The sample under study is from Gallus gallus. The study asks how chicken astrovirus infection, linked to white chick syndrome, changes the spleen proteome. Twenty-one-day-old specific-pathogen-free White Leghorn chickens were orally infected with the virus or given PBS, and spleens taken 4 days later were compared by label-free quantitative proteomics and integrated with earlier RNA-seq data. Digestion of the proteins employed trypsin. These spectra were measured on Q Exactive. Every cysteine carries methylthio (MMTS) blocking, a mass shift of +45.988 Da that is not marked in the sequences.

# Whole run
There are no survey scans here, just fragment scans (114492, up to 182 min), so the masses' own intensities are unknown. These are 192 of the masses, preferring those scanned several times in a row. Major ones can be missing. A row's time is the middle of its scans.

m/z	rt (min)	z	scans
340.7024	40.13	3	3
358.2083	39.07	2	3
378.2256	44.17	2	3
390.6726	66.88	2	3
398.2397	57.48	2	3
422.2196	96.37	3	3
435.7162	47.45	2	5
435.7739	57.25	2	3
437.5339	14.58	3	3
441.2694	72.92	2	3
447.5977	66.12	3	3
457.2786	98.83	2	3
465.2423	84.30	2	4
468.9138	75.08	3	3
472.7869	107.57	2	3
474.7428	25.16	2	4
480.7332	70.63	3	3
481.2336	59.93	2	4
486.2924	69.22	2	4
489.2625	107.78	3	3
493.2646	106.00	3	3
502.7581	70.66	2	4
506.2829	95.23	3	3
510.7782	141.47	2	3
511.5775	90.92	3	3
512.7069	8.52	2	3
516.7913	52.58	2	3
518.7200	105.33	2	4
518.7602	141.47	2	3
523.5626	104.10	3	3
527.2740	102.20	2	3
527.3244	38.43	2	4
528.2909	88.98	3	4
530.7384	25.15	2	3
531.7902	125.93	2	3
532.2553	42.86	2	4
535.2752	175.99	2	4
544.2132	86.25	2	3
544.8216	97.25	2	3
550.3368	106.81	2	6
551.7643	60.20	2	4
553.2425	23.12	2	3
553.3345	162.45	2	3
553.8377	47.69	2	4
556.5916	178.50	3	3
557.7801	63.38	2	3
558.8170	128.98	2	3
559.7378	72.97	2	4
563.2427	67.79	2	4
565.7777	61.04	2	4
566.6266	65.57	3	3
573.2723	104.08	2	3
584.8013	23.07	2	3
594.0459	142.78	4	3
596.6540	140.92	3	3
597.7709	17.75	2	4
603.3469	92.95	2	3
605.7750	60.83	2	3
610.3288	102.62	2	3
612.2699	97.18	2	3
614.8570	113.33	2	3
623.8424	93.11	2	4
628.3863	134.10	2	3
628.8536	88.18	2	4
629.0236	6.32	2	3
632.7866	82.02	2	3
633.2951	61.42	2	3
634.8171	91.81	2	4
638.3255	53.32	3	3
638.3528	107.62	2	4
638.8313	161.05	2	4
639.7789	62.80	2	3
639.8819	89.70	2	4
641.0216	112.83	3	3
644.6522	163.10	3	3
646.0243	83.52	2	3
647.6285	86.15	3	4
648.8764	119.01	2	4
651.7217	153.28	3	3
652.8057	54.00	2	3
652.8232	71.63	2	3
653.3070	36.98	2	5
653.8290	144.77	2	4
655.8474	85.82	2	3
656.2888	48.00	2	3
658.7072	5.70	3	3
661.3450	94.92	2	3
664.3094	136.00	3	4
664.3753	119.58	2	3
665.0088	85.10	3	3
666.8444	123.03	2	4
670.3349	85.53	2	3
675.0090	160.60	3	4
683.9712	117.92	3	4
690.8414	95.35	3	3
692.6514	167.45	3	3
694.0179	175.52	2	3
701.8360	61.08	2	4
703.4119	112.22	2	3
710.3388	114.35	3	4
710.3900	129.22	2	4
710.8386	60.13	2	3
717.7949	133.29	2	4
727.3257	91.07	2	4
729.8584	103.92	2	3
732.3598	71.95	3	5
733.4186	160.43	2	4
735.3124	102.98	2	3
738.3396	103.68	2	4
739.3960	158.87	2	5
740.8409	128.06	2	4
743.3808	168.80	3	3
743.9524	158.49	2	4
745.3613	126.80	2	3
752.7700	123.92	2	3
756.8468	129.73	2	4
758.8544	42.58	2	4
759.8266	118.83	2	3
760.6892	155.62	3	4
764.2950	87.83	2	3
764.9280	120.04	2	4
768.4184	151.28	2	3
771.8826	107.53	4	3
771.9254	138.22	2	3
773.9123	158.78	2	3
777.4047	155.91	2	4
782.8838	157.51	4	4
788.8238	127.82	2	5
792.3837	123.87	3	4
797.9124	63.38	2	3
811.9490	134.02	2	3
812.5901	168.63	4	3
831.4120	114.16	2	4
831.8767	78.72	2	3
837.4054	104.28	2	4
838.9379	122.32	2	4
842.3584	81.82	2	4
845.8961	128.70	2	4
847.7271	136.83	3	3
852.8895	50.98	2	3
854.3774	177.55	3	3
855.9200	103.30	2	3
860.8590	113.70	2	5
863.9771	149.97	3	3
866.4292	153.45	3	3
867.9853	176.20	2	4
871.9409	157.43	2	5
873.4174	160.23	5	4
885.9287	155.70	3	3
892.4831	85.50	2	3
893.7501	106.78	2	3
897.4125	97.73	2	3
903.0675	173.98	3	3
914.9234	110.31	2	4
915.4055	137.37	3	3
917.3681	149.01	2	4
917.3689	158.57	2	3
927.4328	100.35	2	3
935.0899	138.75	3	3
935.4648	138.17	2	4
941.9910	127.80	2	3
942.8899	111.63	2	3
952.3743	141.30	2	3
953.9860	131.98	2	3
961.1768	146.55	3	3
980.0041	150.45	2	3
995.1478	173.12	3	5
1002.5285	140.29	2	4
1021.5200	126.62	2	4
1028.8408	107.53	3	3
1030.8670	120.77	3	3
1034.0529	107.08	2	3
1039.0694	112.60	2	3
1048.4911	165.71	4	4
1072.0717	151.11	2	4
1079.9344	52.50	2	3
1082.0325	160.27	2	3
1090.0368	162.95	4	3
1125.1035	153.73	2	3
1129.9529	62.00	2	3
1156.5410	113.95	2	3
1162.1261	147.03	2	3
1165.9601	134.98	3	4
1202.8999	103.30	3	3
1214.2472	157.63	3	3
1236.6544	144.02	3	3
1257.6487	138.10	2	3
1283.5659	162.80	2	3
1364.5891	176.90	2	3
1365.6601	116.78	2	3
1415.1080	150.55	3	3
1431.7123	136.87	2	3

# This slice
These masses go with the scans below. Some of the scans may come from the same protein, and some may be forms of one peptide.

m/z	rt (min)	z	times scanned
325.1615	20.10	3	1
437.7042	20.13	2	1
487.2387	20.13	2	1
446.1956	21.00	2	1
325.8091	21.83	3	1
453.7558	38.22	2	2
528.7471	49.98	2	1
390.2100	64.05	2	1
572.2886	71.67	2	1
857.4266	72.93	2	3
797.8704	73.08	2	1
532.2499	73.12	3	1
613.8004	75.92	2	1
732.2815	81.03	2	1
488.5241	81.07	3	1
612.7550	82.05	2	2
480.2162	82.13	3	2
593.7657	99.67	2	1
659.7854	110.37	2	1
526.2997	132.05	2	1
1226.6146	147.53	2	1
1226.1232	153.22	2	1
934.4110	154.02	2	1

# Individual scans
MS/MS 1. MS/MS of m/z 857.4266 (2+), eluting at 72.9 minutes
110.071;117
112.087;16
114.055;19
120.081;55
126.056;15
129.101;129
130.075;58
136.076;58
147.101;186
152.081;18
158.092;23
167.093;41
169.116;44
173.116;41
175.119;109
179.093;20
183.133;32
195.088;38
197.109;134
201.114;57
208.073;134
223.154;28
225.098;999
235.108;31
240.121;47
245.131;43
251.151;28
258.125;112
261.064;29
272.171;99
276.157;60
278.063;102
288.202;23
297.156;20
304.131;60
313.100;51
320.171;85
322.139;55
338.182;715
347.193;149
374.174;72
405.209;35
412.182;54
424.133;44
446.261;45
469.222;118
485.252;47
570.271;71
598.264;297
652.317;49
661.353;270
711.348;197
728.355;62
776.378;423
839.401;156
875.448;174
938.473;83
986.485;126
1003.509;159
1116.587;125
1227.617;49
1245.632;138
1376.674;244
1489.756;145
Peak assignments: {"y2": 276.16, "y3": 347.19, "y4": 446.26, "y7": 661.35, "y8": 776.38, "y9": 875.45, "y10": 1003.51, "y11": 1116.59, "y12": 1245.63, "y13": 1376.67, "y14": 1489.76, "b2": 225.10, "b3": 338.18, "b4": 469.22, "b5": 598.26, "b6": 711.35, "b7": 839.40, "b8": 938.47, "y1-H2O": 129.10, "y10-NH3": 986.49, "y12-H2O": 1227.62, "b3-H2O": 320.17, "a5": 570.27, "int(HL-CO)": 223.15, "int(LM)": 245.13, "int(HL)": 251.15, "int(LME)": 374.17, "Imm-H": 110.07}
Candidate: SHLMEIQVN(+0.98)GGTVAEK (99%)
Source protein: Large ribosomal subunit protein uL3 (RCJMB04_14e22, Q5ZJZ2)

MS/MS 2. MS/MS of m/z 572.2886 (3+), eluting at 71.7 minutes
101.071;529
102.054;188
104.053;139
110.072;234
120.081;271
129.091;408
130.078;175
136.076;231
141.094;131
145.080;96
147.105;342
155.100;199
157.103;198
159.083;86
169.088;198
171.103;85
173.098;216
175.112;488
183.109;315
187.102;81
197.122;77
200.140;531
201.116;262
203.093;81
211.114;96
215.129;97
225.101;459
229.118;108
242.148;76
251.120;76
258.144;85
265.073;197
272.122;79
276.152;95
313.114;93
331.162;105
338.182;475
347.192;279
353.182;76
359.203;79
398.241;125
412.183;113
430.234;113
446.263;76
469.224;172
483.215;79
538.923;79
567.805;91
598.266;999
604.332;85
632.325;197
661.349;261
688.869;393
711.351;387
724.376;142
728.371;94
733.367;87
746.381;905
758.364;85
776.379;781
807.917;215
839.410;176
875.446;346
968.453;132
Peak assignments: {"y3": 347.19, "y4": 446.26, "y6": 604.33, "y7": 661.35, "y8": 776.38, "y9": 875.45, "b2": 225.10, "b3": 338.18, "b4": 469.22, "b5": 598.27, "b6": 711.35, "b7": 839.41, "y2-H2O": 258.14, "y8-H2O": 758.36, "int(VN(+0.98)G)": 272.12, "Imm-Q": 101.07, "Imm-E": 102.05, "Imm-M": 104.05, "Imm-H": 110.07}
Candidate: SHLMEIQVN(+0.98)GGTVAEK with an M+1 precursor (90%)
Source protein: Large ribosomal subunit protein uL3 (RCJMB04_14e22, Q5ZJZ2)

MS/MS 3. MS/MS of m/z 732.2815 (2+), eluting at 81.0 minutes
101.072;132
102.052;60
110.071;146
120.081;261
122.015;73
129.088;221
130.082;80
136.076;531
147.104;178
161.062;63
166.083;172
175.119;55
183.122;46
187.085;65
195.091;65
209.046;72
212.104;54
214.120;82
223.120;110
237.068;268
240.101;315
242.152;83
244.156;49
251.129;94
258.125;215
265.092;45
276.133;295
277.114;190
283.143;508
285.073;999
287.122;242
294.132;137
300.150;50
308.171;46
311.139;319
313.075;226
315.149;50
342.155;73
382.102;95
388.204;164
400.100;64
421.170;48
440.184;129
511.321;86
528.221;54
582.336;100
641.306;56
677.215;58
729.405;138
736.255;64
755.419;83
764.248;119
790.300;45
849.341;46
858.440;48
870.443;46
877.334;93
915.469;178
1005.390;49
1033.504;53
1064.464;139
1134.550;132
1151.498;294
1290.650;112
Peak assignments: {"y5": 582.34, "y6": 729.41, "y7": 858.44, "y8": 915.47, "y9": 1064.46, "y10": 1151.50, "b3": 400.10, "a2": 285.07, "int(GHI)": 308.17, "int(FGH)": 342.16, "Imm-Q": 101.07, "Imm-H": 110.07, "Imm-F": 120.08, "Imm-Y": 136.08}
Candidate: CYSCGEFGHIQK (99%)
Source protein: CCHC-type zinc finger nucleic acid binding protein (CNBP, O42395)

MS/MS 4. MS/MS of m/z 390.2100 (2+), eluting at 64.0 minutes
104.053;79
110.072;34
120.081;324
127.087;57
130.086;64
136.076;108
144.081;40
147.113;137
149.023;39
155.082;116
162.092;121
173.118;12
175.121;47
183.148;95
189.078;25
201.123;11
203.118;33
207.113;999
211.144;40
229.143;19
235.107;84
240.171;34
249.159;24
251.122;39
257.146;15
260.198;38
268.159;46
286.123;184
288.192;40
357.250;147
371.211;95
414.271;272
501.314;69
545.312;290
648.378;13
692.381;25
Peak assignments: {"y1": 147.11, "y2": 260.20, "y3": 357.25, "y4": 414.27, "y5": 545.31, "y6": 692.38, "b2": 235.11, "y1-NH3": 130.09, "a2": 207.11, "int(GP-CO)": 127.09, "int(GP)": 155.08, "int(PL-CO)": 183.15, "int(PL)": 211.14, "int(MGP)": 286.12, "Imm-M": 104.05, "Imm-F": 120.08}
Candidate: SFMGPLK (99%)
Source protein: Large ribosomal subunit protein uL3 (RCJMB04_14e22, Q5ZJZ2)

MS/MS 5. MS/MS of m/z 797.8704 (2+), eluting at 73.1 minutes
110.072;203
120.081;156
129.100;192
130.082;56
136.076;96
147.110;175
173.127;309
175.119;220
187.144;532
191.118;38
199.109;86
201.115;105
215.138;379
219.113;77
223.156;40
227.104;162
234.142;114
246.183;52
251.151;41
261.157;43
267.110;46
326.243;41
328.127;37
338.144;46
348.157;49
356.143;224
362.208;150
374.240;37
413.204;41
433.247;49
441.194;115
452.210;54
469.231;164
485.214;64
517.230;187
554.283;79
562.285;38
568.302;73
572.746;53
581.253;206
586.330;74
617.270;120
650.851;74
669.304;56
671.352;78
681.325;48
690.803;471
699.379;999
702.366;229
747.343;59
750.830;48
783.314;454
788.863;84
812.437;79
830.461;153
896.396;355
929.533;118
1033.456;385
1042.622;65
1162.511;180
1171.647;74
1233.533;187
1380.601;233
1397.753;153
Peak assignments: {"y1": 175.12, "y3": 452.21, "y4": 581.25, "y6": 783.31, "y7": 896.40, "y8": 1033.46, "y8^2": 517.23, "y9": 1162.51, "y10": 1233.53, "y10^2": 617.27, "y11": 1380.60, "y11^2": 690.80, "y12^2": 747.34, "b2": 215.14, "b3": 362.21, "b4": 433.25, "b5": 562.29, "b7": 812.44, "y9-H2O^2": 572.75, "a2": 187.14, "precursor-H2O^2": 788.86, "int(FA-CO)": 191.12, "int(FA)": 219.11, "int(HI-CO)": 223.16, "int(HI)": 251.15, "int(IF)": 261.16, "int(EH)": 267.11, "int(AEH)": 338.14, "int(FAE)": 348.16, "int(FAEH)": 485.21, "Imm-H": 110.07, "Imm-F": 120.08}
Candidate: TIFAEHISDECKR (99%)
Source protein: Large ribosomal subunit protein uL3 (RCJMB04_14e22, Q5ZJZ2)

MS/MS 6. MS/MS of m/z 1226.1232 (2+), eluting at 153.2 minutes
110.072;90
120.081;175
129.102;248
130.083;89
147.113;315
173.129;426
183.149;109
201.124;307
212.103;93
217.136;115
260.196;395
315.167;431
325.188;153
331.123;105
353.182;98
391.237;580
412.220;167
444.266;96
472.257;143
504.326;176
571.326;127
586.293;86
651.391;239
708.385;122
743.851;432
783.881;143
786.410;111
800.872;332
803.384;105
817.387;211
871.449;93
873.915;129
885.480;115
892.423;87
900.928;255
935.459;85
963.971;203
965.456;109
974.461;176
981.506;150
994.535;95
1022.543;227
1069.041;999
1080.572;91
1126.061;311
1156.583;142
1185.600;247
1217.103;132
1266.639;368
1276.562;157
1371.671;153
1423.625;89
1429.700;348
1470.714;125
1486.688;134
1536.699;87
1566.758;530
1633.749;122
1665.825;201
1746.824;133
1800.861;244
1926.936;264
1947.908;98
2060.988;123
Peak assignments: {"y1": 147.11, "y2": 260.20, "y3": 391.24, "y4": 504.33, "y5": 651.39, "y8": 981.51, "y9": 1080.57, "y11": 1266.64, "y12": 1429.70, "y13": 1566.76, "y13^2": 783.88, "y14": 1665.83, "y16^2": 935.46, "y17": 1926.94, "y17^2": 963.97, "y19^2": 1069.04, "y20^2": 1126.06, "b2": 201.12, "b3": 315.17, "b4": 412.22, "b8": 786.41, "b9": 885.48, "b10": 1022.54, "b11": 1185.60, "b13": 1371.67, "b14": 1470.71, "b17": 1800.86, "b17^2": 900.93, "b18": 1947.91, "b18^2": 974.46, "b19": 2060.99, "y1-H2O": 129.10, "b17-NH3^2": 892.42, "b18-H2O^2": 965.46, "a2": 173.13, "precursor-H2O^2": 1217.10, "int(NP)": 212.10, "int(INP)": 325.19, "int(TND)": 331.12, "int(PLGGF)": 472.26, "int(PLGGFV)": 571.33, "Imm-H": 110.07, "Imm-F": 120.08}
Candidate: SINPLGGFVHYGEVTNDFIMLK (99%)
Source protein: Large ribosomal subunit protein uL3 (RCJMB04_14e22, Q5ZJZ2)

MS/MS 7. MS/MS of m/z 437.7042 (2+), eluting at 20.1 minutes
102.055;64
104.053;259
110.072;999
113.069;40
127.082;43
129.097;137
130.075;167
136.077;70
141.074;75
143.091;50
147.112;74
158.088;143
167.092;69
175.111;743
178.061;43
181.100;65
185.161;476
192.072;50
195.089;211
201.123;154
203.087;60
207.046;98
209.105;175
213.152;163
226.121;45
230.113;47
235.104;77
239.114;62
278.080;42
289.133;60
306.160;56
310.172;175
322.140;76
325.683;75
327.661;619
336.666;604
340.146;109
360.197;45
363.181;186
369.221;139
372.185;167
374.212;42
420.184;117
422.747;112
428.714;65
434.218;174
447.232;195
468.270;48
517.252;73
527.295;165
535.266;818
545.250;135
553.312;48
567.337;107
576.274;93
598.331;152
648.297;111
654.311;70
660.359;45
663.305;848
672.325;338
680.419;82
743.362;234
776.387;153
Peak assignments: {"y2": 306.16, "y3": 434.22, "y4": 535.27, "y5": 672.33, "y5^2": 336.67, "y6": 743.36, "y6^2": 372.19, "b2": 203.09, "b3": 340.15, "y2-NH3": 289.13, "y4-H2O": 517.25, "y5-H2O": 654.31, "y5-H2O^2": 327.66, "y6-H2O^2": 363.18, "int(AH)": 209.11, "int(TQ)": 230.11, "int(HT)": 239.11, "Imm-M": 104.05, "Imm-H": 110.07}
Candidate: MAHTQMR (98%)
Source protein: Large ribosomal subunit protein uL3 (RCJMB04_14e22, Q5ZJZ2)

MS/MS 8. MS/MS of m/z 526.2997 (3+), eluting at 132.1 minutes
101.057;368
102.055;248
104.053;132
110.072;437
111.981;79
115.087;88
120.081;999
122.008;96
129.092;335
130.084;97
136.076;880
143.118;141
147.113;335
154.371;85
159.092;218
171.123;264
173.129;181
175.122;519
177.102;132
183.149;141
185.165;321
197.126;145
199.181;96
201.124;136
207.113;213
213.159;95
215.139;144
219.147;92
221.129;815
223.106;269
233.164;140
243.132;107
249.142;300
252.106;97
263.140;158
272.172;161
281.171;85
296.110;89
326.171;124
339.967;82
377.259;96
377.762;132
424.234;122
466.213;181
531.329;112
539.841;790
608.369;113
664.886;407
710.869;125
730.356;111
Peak assignments: {"y2": 272.17, "y6^2": 377.26, "y9^2": 539.84, "y11^2": 664.89, "y9-NH3^2": 531.33, "a2": 221.13, "int(LV-CO)": 185.17, "int(LV)": 213.16, "int(PLD)": 326.17, "Imm-F": 120.08, "Imm-Y": 136.08}
Candidate: TFSYPLDLVLRPR (85%)
Source protein: Trafficking protein particle complex subunit 4 (TRAPPC4, F1NU38)

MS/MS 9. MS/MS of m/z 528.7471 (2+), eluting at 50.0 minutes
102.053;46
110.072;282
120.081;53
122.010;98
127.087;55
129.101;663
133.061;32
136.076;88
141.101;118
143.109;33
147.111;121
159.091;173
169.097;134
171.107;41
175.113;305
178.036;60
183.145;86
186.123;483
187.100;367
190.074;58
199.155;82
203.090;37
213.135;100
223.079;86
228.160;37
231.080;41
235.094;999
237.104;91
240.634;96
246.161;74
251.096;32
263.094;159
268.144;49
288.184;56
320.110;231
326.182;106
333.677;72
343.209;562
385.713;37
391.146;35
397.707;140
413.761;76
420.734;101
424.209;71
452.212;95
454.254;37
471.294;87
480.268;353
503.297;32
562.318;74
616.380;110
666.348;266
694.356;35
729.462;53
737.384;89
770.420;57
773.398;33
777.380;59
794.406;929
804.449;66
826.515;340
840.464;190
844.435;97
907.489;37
Peak assignments: {"y3": 343.21, "y4": 480.27, "y5": 666.35, "y5^2": 333.68, "y6": 737.38, "y7": 794.41, "y7^2": 397.71, "y8": 907.49, "b3": 320.11, "b4": 391.15, "y3-NH3": 326.18, "y7-NH3": 777.38, "a1": 122.01, "a2": 235.09, "int(PA-CO)": 141.10, "int(PA)": 169.10, "Imm-H": 110.07, "Imm-W": 159.09}
Candidate: CIGAWHPAR (99%)
Source protein: Large ribosomal subunit protein uL3 (RCJMB04_14e22, Q5ZJZ2)

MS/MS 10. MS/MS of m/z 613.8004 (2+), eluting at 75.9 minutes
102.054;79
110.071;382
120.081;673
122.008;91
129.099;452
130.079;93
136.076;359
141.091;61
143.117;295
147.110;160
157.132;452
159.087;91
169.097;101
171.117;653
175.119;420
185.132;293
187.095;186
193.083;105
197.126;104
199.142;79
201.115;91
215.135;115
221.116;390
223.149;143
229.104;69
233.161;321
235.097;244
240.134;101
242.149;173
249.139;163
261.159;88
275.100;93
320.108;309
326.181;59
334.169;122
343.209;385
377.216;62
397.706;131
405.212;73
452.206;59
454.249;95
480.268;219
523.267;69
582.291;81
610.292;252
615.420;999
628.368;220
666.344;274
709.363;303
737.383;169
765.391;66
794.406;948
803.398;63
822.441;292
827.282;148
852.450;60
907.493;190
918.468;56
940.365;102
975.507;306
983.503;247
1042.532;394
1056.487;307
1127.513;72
Against scan 9, the neutral mass is about 170.11 Da heavier. Shared peaks include scan 9's y3, y4, y5, y6, y7, y7^2 and y8.
Peak assignments: {"y1": 175.12, "y3": 343.21, "y4": 480.27, "y5": 666.34, "y6": 737.38, "y7": 794.41, "y7^2": 397.71, "y8": 907.49, "y8^2": 454.25, "y9": 1056.49, "y10": 1127.51, "b3": 320.11, "y3-NH3": 326.18, "a2": 143.12, "int(GAWH)": 452.21, "Imm-H": 110.07}
Candidate: VACIGAWHPAR (99%)
Source protein: Large ribosomal subunit protein uL3 (RCJMB04_14e22, Q5ZJZ2)
Likely co-fragmented peptide: AIGYLVSGYQR, charge 2, m/z 613.83; its peaks: b3 242.15, b4 405.21, y5 610.29, y6 709.36, y9 1042.53

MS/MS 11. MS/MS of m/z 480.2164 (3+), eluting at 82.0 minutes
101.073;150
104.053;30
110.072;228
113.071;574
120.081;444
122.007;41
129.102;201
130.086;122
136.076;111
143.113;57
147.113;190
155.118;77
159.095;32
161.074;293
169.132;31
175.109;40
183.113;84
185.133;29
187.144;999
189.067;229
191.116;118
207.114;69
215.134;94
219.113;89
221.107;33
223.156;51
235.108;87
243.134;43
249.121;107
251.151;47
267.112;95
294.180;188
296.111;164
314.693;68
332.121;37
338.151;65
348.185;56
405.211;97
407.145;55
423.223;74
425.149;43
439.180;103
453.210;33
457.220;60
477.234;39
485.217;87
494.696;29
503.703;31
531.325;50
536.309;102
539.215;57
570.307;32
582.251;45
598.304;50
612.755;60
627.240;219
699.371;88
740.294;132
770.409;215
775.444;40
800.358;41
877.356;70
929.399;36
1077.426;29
Against scan 5, the neutral mass is about 156.10 Da lighter. Shifted by that mass, divided by the ion's charge: scan 5's y3 to 296.11 (y2 here), y4 to 425.15 (y3 here), y7 to 740.29 (y6 here), y8 to 877.36 (y7 here), y8^2 to 439.18 (y7^2 here).
Peak assignments: {"y1": 147.11, "y2": 296.11, "y3": 425.15, "y6": 740.29, "y7": 877.36, "y7^2": 439.18, "y8^2": 503.70, "y9": 1077.43, "y9^2": 539.22, "y10^2": 612.76, "y1-H2O": 129.10, "y1-NH3": 130.09, "y3-H2O": 407.15, "y8-H2O^2": 494.70, "a2": 187.14, "int(HISD)": 453.21, "int(FAEH)": 485.22, "Imm-H": 110.07, "Imm-F": 120.08}
Candidate: TIFAEHISDECK (99%)
Source protein: Large ribosomal subunit protein uL3 (RCJMB04_14e22, Q5ZJZ2)
Likely co-fragmented peptide: GMAYIEFK, charge 2, m/z 479.74; its peaks: y2 294.18, y3 423.22, y4 536.31, y5 699.37, y6 770.41

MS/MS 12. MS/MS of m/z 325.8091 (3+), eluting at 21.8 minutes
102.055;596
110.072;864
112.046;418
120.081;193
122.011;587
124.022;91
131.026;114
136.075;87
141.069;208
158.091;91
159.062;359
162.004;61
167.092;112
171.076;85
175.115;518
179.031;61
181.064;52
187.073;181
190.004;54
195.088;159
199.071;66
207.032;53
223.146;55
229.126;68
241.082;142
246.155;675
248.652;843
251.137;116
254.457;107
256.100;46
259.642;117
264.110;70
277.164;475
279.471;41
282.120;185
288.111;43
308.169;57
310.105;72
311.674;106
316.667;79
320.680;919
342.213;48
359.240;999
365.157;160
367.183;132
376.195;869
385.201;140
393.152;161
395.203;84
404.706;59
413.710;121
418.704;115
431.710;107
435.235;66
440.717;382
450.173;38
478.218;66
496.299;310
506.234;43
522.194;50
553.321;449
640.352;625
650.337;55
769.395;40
Peak assignments: {"y2": 246.16, "y3": 359.24, "y4": 496.30, "y4^2": 248.65, "y5": 553.32, "y5^2": 277.16, "y6": 640.35, "y6^2": 320.68, "y7": 769.40, "y7^2": 385.20, "y8^2": 413.71, "y1-NH3": 158.09, "y2-NH3": 229.13, "y3-NH3": 342.21, "y6-H2O^2": 311.67, "y7-H2O^2": 376.20, "y8-H2O^2": 404.71, "a1": 122.01, "a2": 179.03, "int(GH-CO)": 167.09, "int(GE)": 187.07, "int(GH)": 195.09, "int(SGH-H2O)": 264.11, "int(SGH)": 282.12, "int(GHL)": 308.17, "int(SGHL)": 395.20, "Imm-E": 102.06, "Imm-H": 110.07}
Candidate: CGESGHLAR (99%)
Source protein: CCHC-type zinc finger nucleic acid binding protein (CNBP, O42395)

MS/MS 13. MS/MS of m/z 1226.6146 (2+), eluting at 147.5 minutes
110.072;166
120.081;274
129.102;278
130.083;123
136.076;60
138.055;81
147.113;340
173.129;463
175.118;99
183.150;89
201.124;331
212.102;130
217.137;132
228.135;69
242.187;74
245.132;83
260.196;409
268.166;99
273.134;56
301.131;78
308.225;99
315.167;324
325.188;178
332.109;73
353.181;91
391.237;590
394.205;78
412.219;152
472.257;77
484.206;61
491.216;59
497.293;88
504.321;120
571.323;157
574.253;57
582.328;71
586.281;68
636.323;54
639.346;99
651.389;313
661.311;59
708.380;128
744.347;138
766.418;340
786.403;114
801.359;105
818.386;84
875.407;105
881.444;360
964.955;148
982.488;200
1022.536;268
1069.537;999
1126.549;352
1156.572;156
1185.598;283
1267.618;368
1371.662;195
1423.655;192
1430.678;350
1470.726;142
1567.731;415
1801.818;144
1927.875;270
Compared with scan 6, this peptide measures about 0.98 Da heavier. Recurring here: scan 6's b11, b13, b14, y1, y2, y3, y4 and y5. Shifted by that mass: scan 6's b17 to 1801.82, y8 to 982.49, y11 to 1267.62, y12 to 1430.68, y13 to 1567.73.
Peak assignments: {"y1": 147.11, "y2": 260.20, "y3": 391.24, "y4": 504.32, "y5": 651.39, "y6": 766.42, "y7": 881.44, "y8": 982.49, "y11": 1267.62, "y12": 1430.68, "y13": 1567.73, "y19^2": 1069.54, "y20^2": 1126.55, "b2": 201.12, "b3": 315.17, "b4": 412.22, "b6": 582.33, "b7": 639.35, "b8": 786.40, "b10": 1022.54, "b11": 1185.60, "b13": 1371.66, "b14": 1470.73, "b17": 1801.82, "y1-H2O": 129.10, "y2-H2O": 242.19, "b4-H2O": 394.21, "a2": 173.13, "int(NP)": 212.10, "int(IM-CO)": 217.14, "int(IN)": 228.14, "int(IM)": 245.13, "int(PLG)": 268.17, "int(HY-CO)": 273.13, "int(HY)": 301.13, "int(INP)": 325.19, "int(TN(+0.98)D)": 332.11, "int(PLGGF)": 472.26, "int(N(+0.98)DFI)": 491.22, "int(PLGGFV)": 571.32, "Imm-H": 110.07, "Imm-F": 120.08, "Imm-Y": 136.08}
Candidate: SINPLGGFVHYGEVTN(+0.98)DFIMLK (99%)
Source protein: Large ribosomal subunit protein uL3 (RCJMB04_14e22, Q5ZJZ2)

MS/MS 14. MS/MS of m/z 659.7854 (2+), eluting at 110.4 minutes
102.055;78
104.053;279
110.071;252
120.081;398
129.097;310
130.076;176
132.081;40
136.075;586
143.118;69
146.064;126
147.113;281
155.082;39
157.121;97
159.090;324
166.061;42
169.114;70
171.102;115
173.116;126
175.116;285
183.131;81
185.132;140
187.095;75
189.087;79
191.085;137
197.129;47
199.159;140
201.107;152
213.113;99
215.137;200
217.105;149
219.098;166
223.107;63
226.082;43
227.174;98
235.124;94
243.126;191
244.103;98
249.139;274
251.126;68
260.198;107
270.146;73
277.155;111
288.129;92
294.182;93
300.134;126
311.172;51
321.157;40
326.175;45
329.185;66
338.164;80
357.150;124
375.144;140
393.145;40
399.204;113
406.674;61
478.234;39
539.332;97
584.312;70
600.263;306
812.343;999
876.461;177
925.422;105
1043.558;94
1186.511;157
Peak assignments: {"y1": 175.12, "y4": 600.26, "y6": 812.34, "y6^2": 406.67, "y7": 925.42, "y10": 1186.51, "b4": 393.15, "y2-NH3": 321.16, "a2": 191.09, "Imm-M": 104.05, "Imm-Y": 136.08}
Candidate: MSSSLPDICYR with an M+1 precursor (98%)
Source protein: CCHC-type zinc finger nucleic acid binding protein (CNBP, O42395)

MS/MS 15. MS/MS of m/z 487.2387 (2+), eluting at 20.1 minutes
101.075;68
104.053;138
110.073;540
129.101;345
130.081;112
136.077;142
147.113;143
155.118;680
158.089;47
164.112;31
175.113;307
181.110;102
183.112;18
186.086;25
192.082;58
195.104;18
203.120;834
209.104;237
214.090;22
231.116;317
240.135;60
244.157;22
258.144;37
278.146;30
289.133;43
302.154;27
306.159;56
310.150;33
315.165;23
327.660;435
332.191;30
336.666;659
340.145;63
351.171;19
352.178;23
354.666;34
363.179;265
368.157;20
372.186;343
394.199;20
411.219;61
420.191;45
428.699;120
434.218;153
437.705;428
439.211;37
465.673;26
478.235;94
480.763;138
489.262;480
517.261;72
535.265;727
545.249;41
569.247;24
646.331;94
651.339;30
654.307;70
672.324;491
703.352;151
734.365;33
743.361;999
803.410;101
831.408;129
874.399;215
Against scan 7, this peptide measures about 99.07 Da heavier. Shared peaks include that scan's y2, y3, y4, y5, y5^2, y6 and y6^2. Moved by the same mass: scan 7's b2 to 302.15 (b3 here), b3 to 439.21 (b4 here).
Peak assignments: {"y2": 306.16, "y3": 434.22, "y4": 535.27, "y5": 672.32, "y5^2": 336.67, "y6": 743.36, "y6^2": 372.19, "y7": 874.40, "y7^2": 437.71, "b2": 231.12, "b3": 302.15, "b4": 439.21, "y2-NH3": 289.13, "y4-H2O": 517.26, "y5-H2O^2": 327.66, "y6-H2O^2": 363.18, "y7-H2O^2": 428.70, "a2": 203.12, "a4": 411.22, "precursor-H2O^2": 478.24, "int(AH-CO)": 181.11, "int(AH)": 209.10, "int(AHT)": 310.15, "int(MAH)": 340.15, "Imm-M": 104.05, "Imm-H": 110.07}
Candidate: VMAHTQMR (99%)
Source protein: Large ribosomal subunit protein uL3 (RCJMB04_14e22, Q5ZJZ2)

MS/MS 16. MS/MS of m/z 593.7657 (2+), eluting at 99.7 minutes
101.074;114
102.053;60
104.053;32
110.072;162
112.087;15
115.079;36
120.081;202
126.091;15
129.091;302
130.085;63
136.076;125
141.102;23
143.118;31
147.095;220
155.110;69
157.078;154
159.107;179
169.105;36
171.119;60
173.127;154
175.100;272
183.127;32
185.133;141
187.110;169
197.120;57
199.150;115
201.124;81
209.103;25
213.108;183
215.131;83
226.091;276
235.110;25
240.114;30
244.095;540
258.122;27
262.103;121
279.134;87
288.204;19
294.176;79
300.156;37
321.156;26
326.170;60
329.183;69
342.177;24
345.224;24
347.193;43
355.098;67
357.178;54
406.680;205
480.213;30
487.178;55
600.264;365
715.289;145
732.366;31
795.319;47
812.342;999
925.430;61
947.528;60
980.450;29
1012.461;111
Peak assignments: {"y3": 487.18, "y4": 600.26, "y5": 715.29, "y6": 812.34, "y6^2": 406.68, "y7": 925.43, "y8": 1012.46, "b3": 262.10, "y2-NH3": 321.16, "y6-NH3": 795.32, "b3-H2O": 244.10, "b4-H2O": 357.18, "int(SL-CO)": 173.13, "int(SL)": 201.12, "int(LPD)": 326.17, "Imm-R-NH3": 112.09, "Imm-Y": 136.08}
Candidate: SSSLPDICYR (99%)
Source protein: CCHC-type zinc finger nucleic acid binding protein (CNBP, O42395)

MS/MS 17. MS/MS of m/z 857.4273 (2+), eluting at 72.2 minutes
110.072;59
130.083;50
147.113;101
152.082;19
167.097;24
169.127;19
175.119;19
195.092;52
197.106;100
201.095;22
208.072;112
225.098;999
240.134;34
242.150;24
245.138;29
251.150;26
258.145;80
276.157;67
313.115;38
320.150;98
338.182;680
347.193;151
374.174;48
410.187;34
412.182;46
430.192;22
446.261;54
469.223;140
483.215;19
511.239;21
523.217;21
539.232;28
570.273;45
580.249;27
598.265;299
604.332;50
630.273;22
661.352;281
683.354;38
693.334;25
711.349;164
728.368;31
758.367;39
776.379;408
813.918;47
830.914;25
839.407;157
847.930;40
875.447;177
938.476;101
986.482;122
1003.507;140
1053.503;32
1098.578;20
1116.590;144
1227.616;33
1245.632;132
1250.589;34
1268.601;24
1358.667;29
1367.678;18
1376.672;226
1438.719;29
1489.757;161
Same precursor as scan 1. Recurring here: that scan's y7, y8, y9, y10, y11, y12, y13 and y14.
Peak assignments: {"y1": 147.11, "y2": 276.16, "y3": 347.19, "y4": 446.26, "y6": 604.33, "y7": 661.35, "y8": 776.38, "y9": 875.45, "y10": 1003.51, "y11": 1116.59, "y12": 1245.63, "y13": 1376.67, "y14": 1489.76, "y15^2": 813.92, "b2": 225.10, "b3": 338.18, "b4": 469.22, "b5": 598.27, "b6": 711.35, "b7": 839.41, "b8": 938.48, "b9": 1053.50, "b12": 1268.60, "y2-H2O": 258.15, "y8-H2O": 758.37, "y10-NH3": 986.48, "y11-H2O": 1098.58, "y12-H2O": 1227.62, "y13-H2O": 1358.67, "b6-H2O": 693.33, "b12-H2O": 1250.59, "a2": 197.11, "a5": 570.27, "a6": 683.35, "int(IQ)": 242.15, "int(HL)": 251.15, "int(LME)": 374.17, "Imm-H": 110.07}
Candidate: SHLMEIQVN(+0.98)GGTVAEK (99%)
Source protein: Large ribosomal subunit protein uL3 (RCJMB04_14e22, Q5ZJZ2)

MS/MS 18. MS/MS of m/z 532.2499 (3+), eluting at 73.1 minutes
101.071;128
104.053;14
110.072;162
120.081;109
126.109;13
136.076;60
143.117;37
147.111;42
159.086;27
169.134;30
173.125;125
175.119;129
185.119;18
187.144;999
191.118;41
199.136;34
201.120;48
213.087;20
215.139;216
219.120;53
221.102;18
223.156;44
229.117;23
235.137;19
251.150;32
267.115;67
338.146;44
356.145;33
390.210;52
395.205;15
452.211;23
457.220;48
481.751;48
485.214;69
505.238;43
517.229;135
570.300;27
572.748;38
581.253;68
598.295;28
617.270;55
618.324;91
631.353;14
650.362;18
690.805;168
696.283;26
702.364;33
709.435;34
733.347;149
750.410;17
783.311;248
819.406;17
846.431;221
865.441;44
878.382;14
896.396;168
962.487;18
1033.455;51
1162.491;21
Same neutral mass as scan 5, at another charge and at about the same time. Recurring here: scan 5's y4, y6, y7, y8, y8^2, y9, y10^2 and y11^2.
Peak assignments: {"y1": 175.12, "y3": 452.21, "y4": 581.25, "y5": 696.28, "y6": 783.31, "y7": 896.40, "y8": 1033.46, "y8^2": 517.23, "y9": 1162.49, "y10^2": 617.27, "y11^2": 690.81, "b2": 215.14, "y7-H2O": 878.38, "y9-H2O^2": 572.75, "a2": 187.14, "int(HI-CO)": 223.16, "int(HI)": 251.15, "int(AEH)": 338.15, "int(FAEH)": 485.21, "Imm-H": 110.07, "Imm-F": 120.08}
Candidate: TIFAEHISDECKR (99%)
Source protein: Large ribosomal subunit protein uL3 (RCJMB04_14e22, Q5ZJZ2)

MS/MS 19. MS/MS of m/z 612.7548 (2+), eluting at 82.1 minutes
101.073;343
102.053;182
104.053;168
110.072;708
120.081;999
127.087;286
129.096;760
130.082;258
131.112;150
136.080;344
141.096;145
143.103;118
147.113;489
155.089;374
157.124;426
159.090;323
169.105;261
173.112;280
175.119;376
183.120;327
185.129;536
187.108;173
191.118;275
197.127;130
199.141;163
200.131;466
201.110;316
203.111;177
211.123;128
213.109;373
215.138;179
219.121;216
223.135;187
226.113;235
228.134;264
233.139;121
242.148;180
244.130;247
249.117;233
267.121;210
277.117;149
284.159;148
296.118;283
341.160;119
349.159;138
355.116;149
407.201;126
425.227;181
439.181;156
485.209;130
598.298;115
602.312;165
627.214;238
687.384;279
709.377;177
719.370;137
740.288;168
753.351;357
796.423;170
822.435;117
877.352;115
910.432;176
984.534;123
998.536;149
Peak assignments: {"y1": 147.11, "y5": 627.21, "y6": 740.29, "y7": 877.35, "y7^2": 439.18, "b4": 485.21, "b5": 598.30, "a2": 191.12, "Imm-H": 110.07, "Imm-F": 120.08}
Candidate: FAEHISDECK (40%)
Source protein: Large ribosomal subunit protein uL3 (RCJMB04_14e22, Q5ZJZ2), if the peptide is right

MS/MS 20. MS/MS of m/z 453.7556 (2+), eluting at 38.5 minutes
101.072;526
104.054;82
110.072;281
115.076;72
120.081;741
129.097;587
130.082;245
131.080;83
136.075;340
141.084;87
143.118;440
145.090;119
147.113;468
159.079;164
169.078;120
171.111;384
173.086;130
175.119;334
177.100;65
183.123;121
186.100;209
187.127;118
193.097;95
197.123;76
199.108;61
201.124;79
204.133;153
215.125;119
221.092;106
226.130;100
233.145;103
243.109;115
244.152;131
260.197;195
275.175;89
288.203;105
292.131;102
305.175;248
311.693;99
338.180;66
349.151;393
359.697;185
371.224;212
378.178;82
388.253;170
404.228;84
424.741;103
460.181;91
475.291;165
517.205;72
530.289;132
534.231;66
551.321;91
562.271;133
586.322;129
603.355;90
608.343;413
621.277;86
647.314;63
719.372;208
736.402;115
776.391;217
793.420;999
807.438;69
Peak assignments: {"y1": 147.11, "y2": 260.20, "y3": 388.25, "y4": 551.32, "y5": 608.34, "y6": 736.40, "y7": 793.42, "b2": 171.11, "b6": 647.31, "y3-NH3": 371.22, "y6-NH3": 719.37, "y7-NH3": 776.39, "b4-H2O": 338.18, "a2": 143.12, "int(GQG)": 243.11, "int(QGY)": 349.15, "Imm-Q": 101.07, "Imm-Y": 136.08}
Candidate: IGQGYQIK (99%)
Source protein: Large ribosomal subunit protein uL3 (RCJMB04_14e22, Q5ZJZ2)

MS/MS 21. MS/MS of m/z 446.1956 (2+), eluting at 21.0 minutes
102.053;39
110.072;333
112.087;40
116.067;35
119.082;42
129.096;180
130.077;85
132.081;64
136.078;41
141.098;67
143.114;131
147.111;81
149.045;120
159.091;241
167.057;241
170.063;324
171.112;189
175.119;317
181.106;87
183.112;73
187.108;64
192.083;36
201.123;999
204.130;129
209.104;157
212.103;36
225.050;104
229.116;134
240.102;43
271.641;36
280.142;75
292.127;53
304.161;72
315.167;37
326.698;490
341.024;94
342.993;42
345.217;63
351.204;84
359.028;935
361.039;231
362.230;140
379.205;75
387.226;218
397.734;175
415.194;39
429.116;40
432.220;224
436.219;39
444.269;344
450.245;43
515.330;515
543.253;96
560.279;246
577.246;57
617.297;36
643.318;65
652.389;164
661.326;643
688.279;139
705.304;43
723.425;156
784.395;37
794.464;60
Peak assignments: {"y1": 147.11, "y5": 577.25, "y6": 705.30, "y2-NH3": 187.11, "y3-H2O": 315.17, "y6-NH3": 688.28, "Imm-W": 159.09}
Candidate: WQDEEGK (90%)
Source protein: Large ribosomal subunit protein uL3 (RCJMB04_14e22, Q5ZJZ2)

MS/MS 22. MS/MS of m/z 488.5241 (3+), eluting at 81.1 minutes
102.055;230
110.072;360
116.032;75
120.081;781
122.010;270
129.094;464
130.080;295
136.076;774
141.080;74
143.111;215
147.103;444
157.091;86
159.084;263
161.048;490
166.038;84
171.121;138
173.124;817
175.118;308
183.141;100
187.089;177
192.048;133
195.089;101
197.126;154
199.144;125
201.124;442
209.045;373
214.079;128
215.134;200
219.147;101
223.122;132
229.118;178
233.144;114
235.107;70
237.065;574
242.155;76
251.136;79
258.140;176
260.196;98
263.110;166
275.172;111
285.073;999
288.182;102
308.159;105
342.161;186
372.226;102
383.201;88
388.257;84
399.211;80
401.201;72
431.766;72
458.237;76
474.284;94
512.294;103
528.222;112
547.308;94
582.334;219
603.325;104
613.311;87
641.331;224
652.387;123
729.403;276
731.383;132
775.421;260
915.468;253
Same neutral mass as scan 3, at another charge and at about the same time. The peaks in common include scan 3's y5, y6 and y8.
Peak assignments: {"y2": 275.17, "y3": 388.26, "y5": 582.33, "y6": 729.40, "y8": 915.47, "y8^2": 458.24, "a1": 122.01, "a2": 285.07, "Imm-E": 102.06, "Imm-H": 110.07, "Imm-F": 120.08, "Imm-Y": 136.08}
Candidate: CYSCGEFGHIQK (90%)
Source protein: CCHC-type zinc finger nucleic acid binding protein (CNBP, O42395)

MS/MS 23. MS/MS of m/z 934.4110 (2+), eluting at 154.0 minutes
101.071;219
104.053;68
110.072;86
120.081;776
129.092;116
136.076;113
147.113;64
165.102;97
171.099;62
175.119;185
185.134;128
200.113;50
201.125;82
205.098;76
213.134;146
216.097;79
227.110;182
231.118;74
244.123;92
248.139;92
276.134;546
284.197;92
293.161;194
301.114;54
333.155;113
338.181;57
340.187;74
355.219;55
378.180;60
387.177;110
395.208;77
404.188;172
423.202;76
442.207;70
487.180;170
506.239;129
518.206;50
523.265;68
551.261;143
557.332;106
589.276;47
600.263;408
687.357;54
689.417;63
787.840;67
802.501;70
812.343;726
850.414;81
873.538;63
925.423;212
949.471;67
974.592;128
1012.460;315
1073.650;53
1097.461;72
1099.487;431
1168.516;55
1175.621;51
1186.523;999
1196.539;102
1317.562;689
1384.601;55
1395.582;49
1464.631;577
Against scan 16, this peptide measures about 681.29 Da heavier. The peaks in common include that scan's y3, y4, y6, y7 and y8.
Peak assignments: {"y1": 175.12, "y2": 338.18, "y3": 487.18, "y4": 600.26, "y6": 812.34, "y7": 925.42, "y8": 1012.46, "y9": 1099.49, "y10": 1186.52, "y11": 1317.56, "y12": 1464.63, "b3": 276.13, "b4": 404.19, "b5": 551.26, "y10-H2O": 1168.52, "y13-H2O^2": 787.84, "a2": 101.07, "a3": 248.14, "a5": 523.27, "int(SL)": 201.13, "int(GF)": 205.10, "int(GFQ)": 333.16, "int(FQF)": 423.20, "Imm-M": 104.05, "Imm-F": 120.08, "Imm-Y": 136.08}
Candidate: AGFQFMSSSLPDICYR (99%)
Source protein: CCHC-type zinc finger nucleic acid binding protein (CNBP, O42395)

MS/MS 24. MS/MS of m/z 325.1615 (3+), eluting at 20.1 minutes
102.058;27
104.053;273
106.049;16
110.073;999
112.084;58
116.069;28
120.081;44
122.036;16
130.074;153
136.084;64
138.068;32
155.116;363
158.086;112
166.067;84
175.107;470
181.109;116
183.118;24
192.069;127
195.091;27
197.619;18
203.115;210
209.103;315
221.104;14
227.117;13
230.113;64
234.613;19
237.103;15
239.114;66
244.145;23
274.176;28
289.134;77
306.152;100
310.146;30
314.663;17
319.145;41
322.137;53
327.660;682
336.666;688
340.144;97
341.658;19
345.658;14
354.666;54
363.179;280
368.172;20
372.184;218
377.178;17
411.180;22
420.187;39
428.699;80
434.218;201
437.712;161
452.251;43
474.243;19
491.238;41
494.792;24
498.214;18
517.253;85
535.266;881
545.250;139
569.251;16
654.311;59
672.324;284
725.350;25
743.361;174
The same neutral mass as scan 15, in a different charge state and at about the same time. Shared peaks include scan 15's y3, y4, y5, y5^2, y6 and y6^2.
Peak assignments: {"y3": 434.22, "y4": 535.27, "y5": 672.32, "y5^2": 336.67, "y6": 743.36, "y6^2": 372.18, "y2-NH3": 289.13, "y4-H2O": 517.25, "y5-H2O": 654.31, "y5-H2O^2": 327.66, "y6-H2O": 725.35, "y6-H2O^2": 363.18, "y7-H2O^2": 428.70, "int(AH-CO)": 181.11, "int(AH)": 209.10, "int(HT-H2O)": 221.10, "int(TQ)": 230.11, "int(HT)": 239.11, "int(MAH)": 340.14, "int(HTQM)": 498.21, "Imm-M": 104.05, "Imm-H": 110.07}
Candidate: VMAHTQMR (99%)
Source protein: Large ribosomal subunit protein uL3 (RCJMB04_14e22, Q5ZJZ2)

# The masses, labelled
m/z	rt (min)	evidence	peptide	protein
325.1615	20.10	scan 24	VMAHTQMR	Large ribosomal subunit protein uL3 (Q5ZJZ2)
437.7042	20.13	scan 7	MAHTQMR	Large ribosomal subunit protein uL3 (Q5ZJZ2)
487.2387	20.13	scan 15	VMAHTQMR	Large ribosomal subunit protein uL3 (Q5ZJZ2)
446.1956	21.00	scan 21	WQDEEGK	Large ribosomal subunit protein uL3 (Q5ZJZ2)
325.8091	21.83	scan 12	CGESGHLAR	CNBP
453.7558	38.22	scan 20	IGQGYQIK	Large ribosomal subunit protein uL3 (Q5ZJZ2)
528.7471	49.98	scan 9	CIGAWHPAR	Large ribosomal subunit protein uL3 (Q5ZJZ2)
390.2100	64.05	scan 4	SFMGPLK	Large ribosomal subunit protein uL3 (Q5ZJZ2)
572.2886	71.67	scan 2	SHLMEIQVN(+0.98)GGTVAEK with an M+1 precursor	Large ribosomal subunit protein uL3 (Q5ZJZ2)
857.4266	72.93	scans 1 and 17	SHLMEIQVN(+0.98)GGTVAEK	Large ribosomal subunit protein uL3 (Q5ZJZ2)
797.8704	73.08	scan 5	TIFAEHISDECKR	Large ribosomal subunit protein uL3 (Q5ZJZ2)
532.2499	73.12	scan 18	TIFAEHISDECKR	Large ribosomal subunit protein uL3 (Q5ZJZ2)
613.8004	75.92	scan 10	VACIGAWHPAR	Large ribosomal subunit protein uL3 (Q5ZJZ2)
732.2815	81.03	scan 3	CYSCGEFGHIQK	CNBP
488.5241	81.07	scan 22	CYSCGEFGHIQK	CNBP
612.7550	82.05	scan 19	FAEHISDECK (only a guess)	Large ribosomal subunit protein uL3 (Q5ZJZ2), if the peptide is right
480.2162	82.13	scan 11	TIFAEHISDECK	Large ribosomal subunit protein uL3 (Q5ZJZ2)
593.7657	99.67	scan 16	SSSLPDICYR	CNBP
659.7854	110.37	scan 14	MSSSLPDICYR with an M+1 precursor	CNBP
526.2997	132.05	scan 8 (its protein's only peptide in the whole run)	TFSYPLDLVLRPR	TRAPPC4 (rests on one peptide)
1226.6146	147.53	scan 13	SINPLGGFVHYGEVTN(+0.98)DFIMLK	Large ribosomal subunit protein uL3 (Q5ZJZ2)
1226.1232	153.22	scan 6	SINPLGGFVHYGEVTNDFIMLK	Large ribosomal subunit protein uL3 (Q5ZJZ2)
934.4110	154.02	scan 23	AGFQFMSSSLPDICYR	CNBP

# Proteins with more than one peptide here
- Scans 1, 2, 4, 5, 6, 7, 9, 10, 11, 13, 15, 17, 18, 20, 21 and 24: 11 peptides of Large ribosomal subunit protein uL3 (RCJMB04_14e22, Q5ZJZ2). These scans cover residues 104-116, 137-143, 162-169, 178-193, 251-261, 287-294, 313-334 and 387-393 of its 403 residues. Scan 19 may belong here too.
- Scans 3, 12, 14, 16, 22 and 23: 5 peptides of CCHC-type zinc finger nucleic acid binding protein (CNBP, O42395). These scans cover residues 35-50, 114-125 and 156-164 of its 172 residues.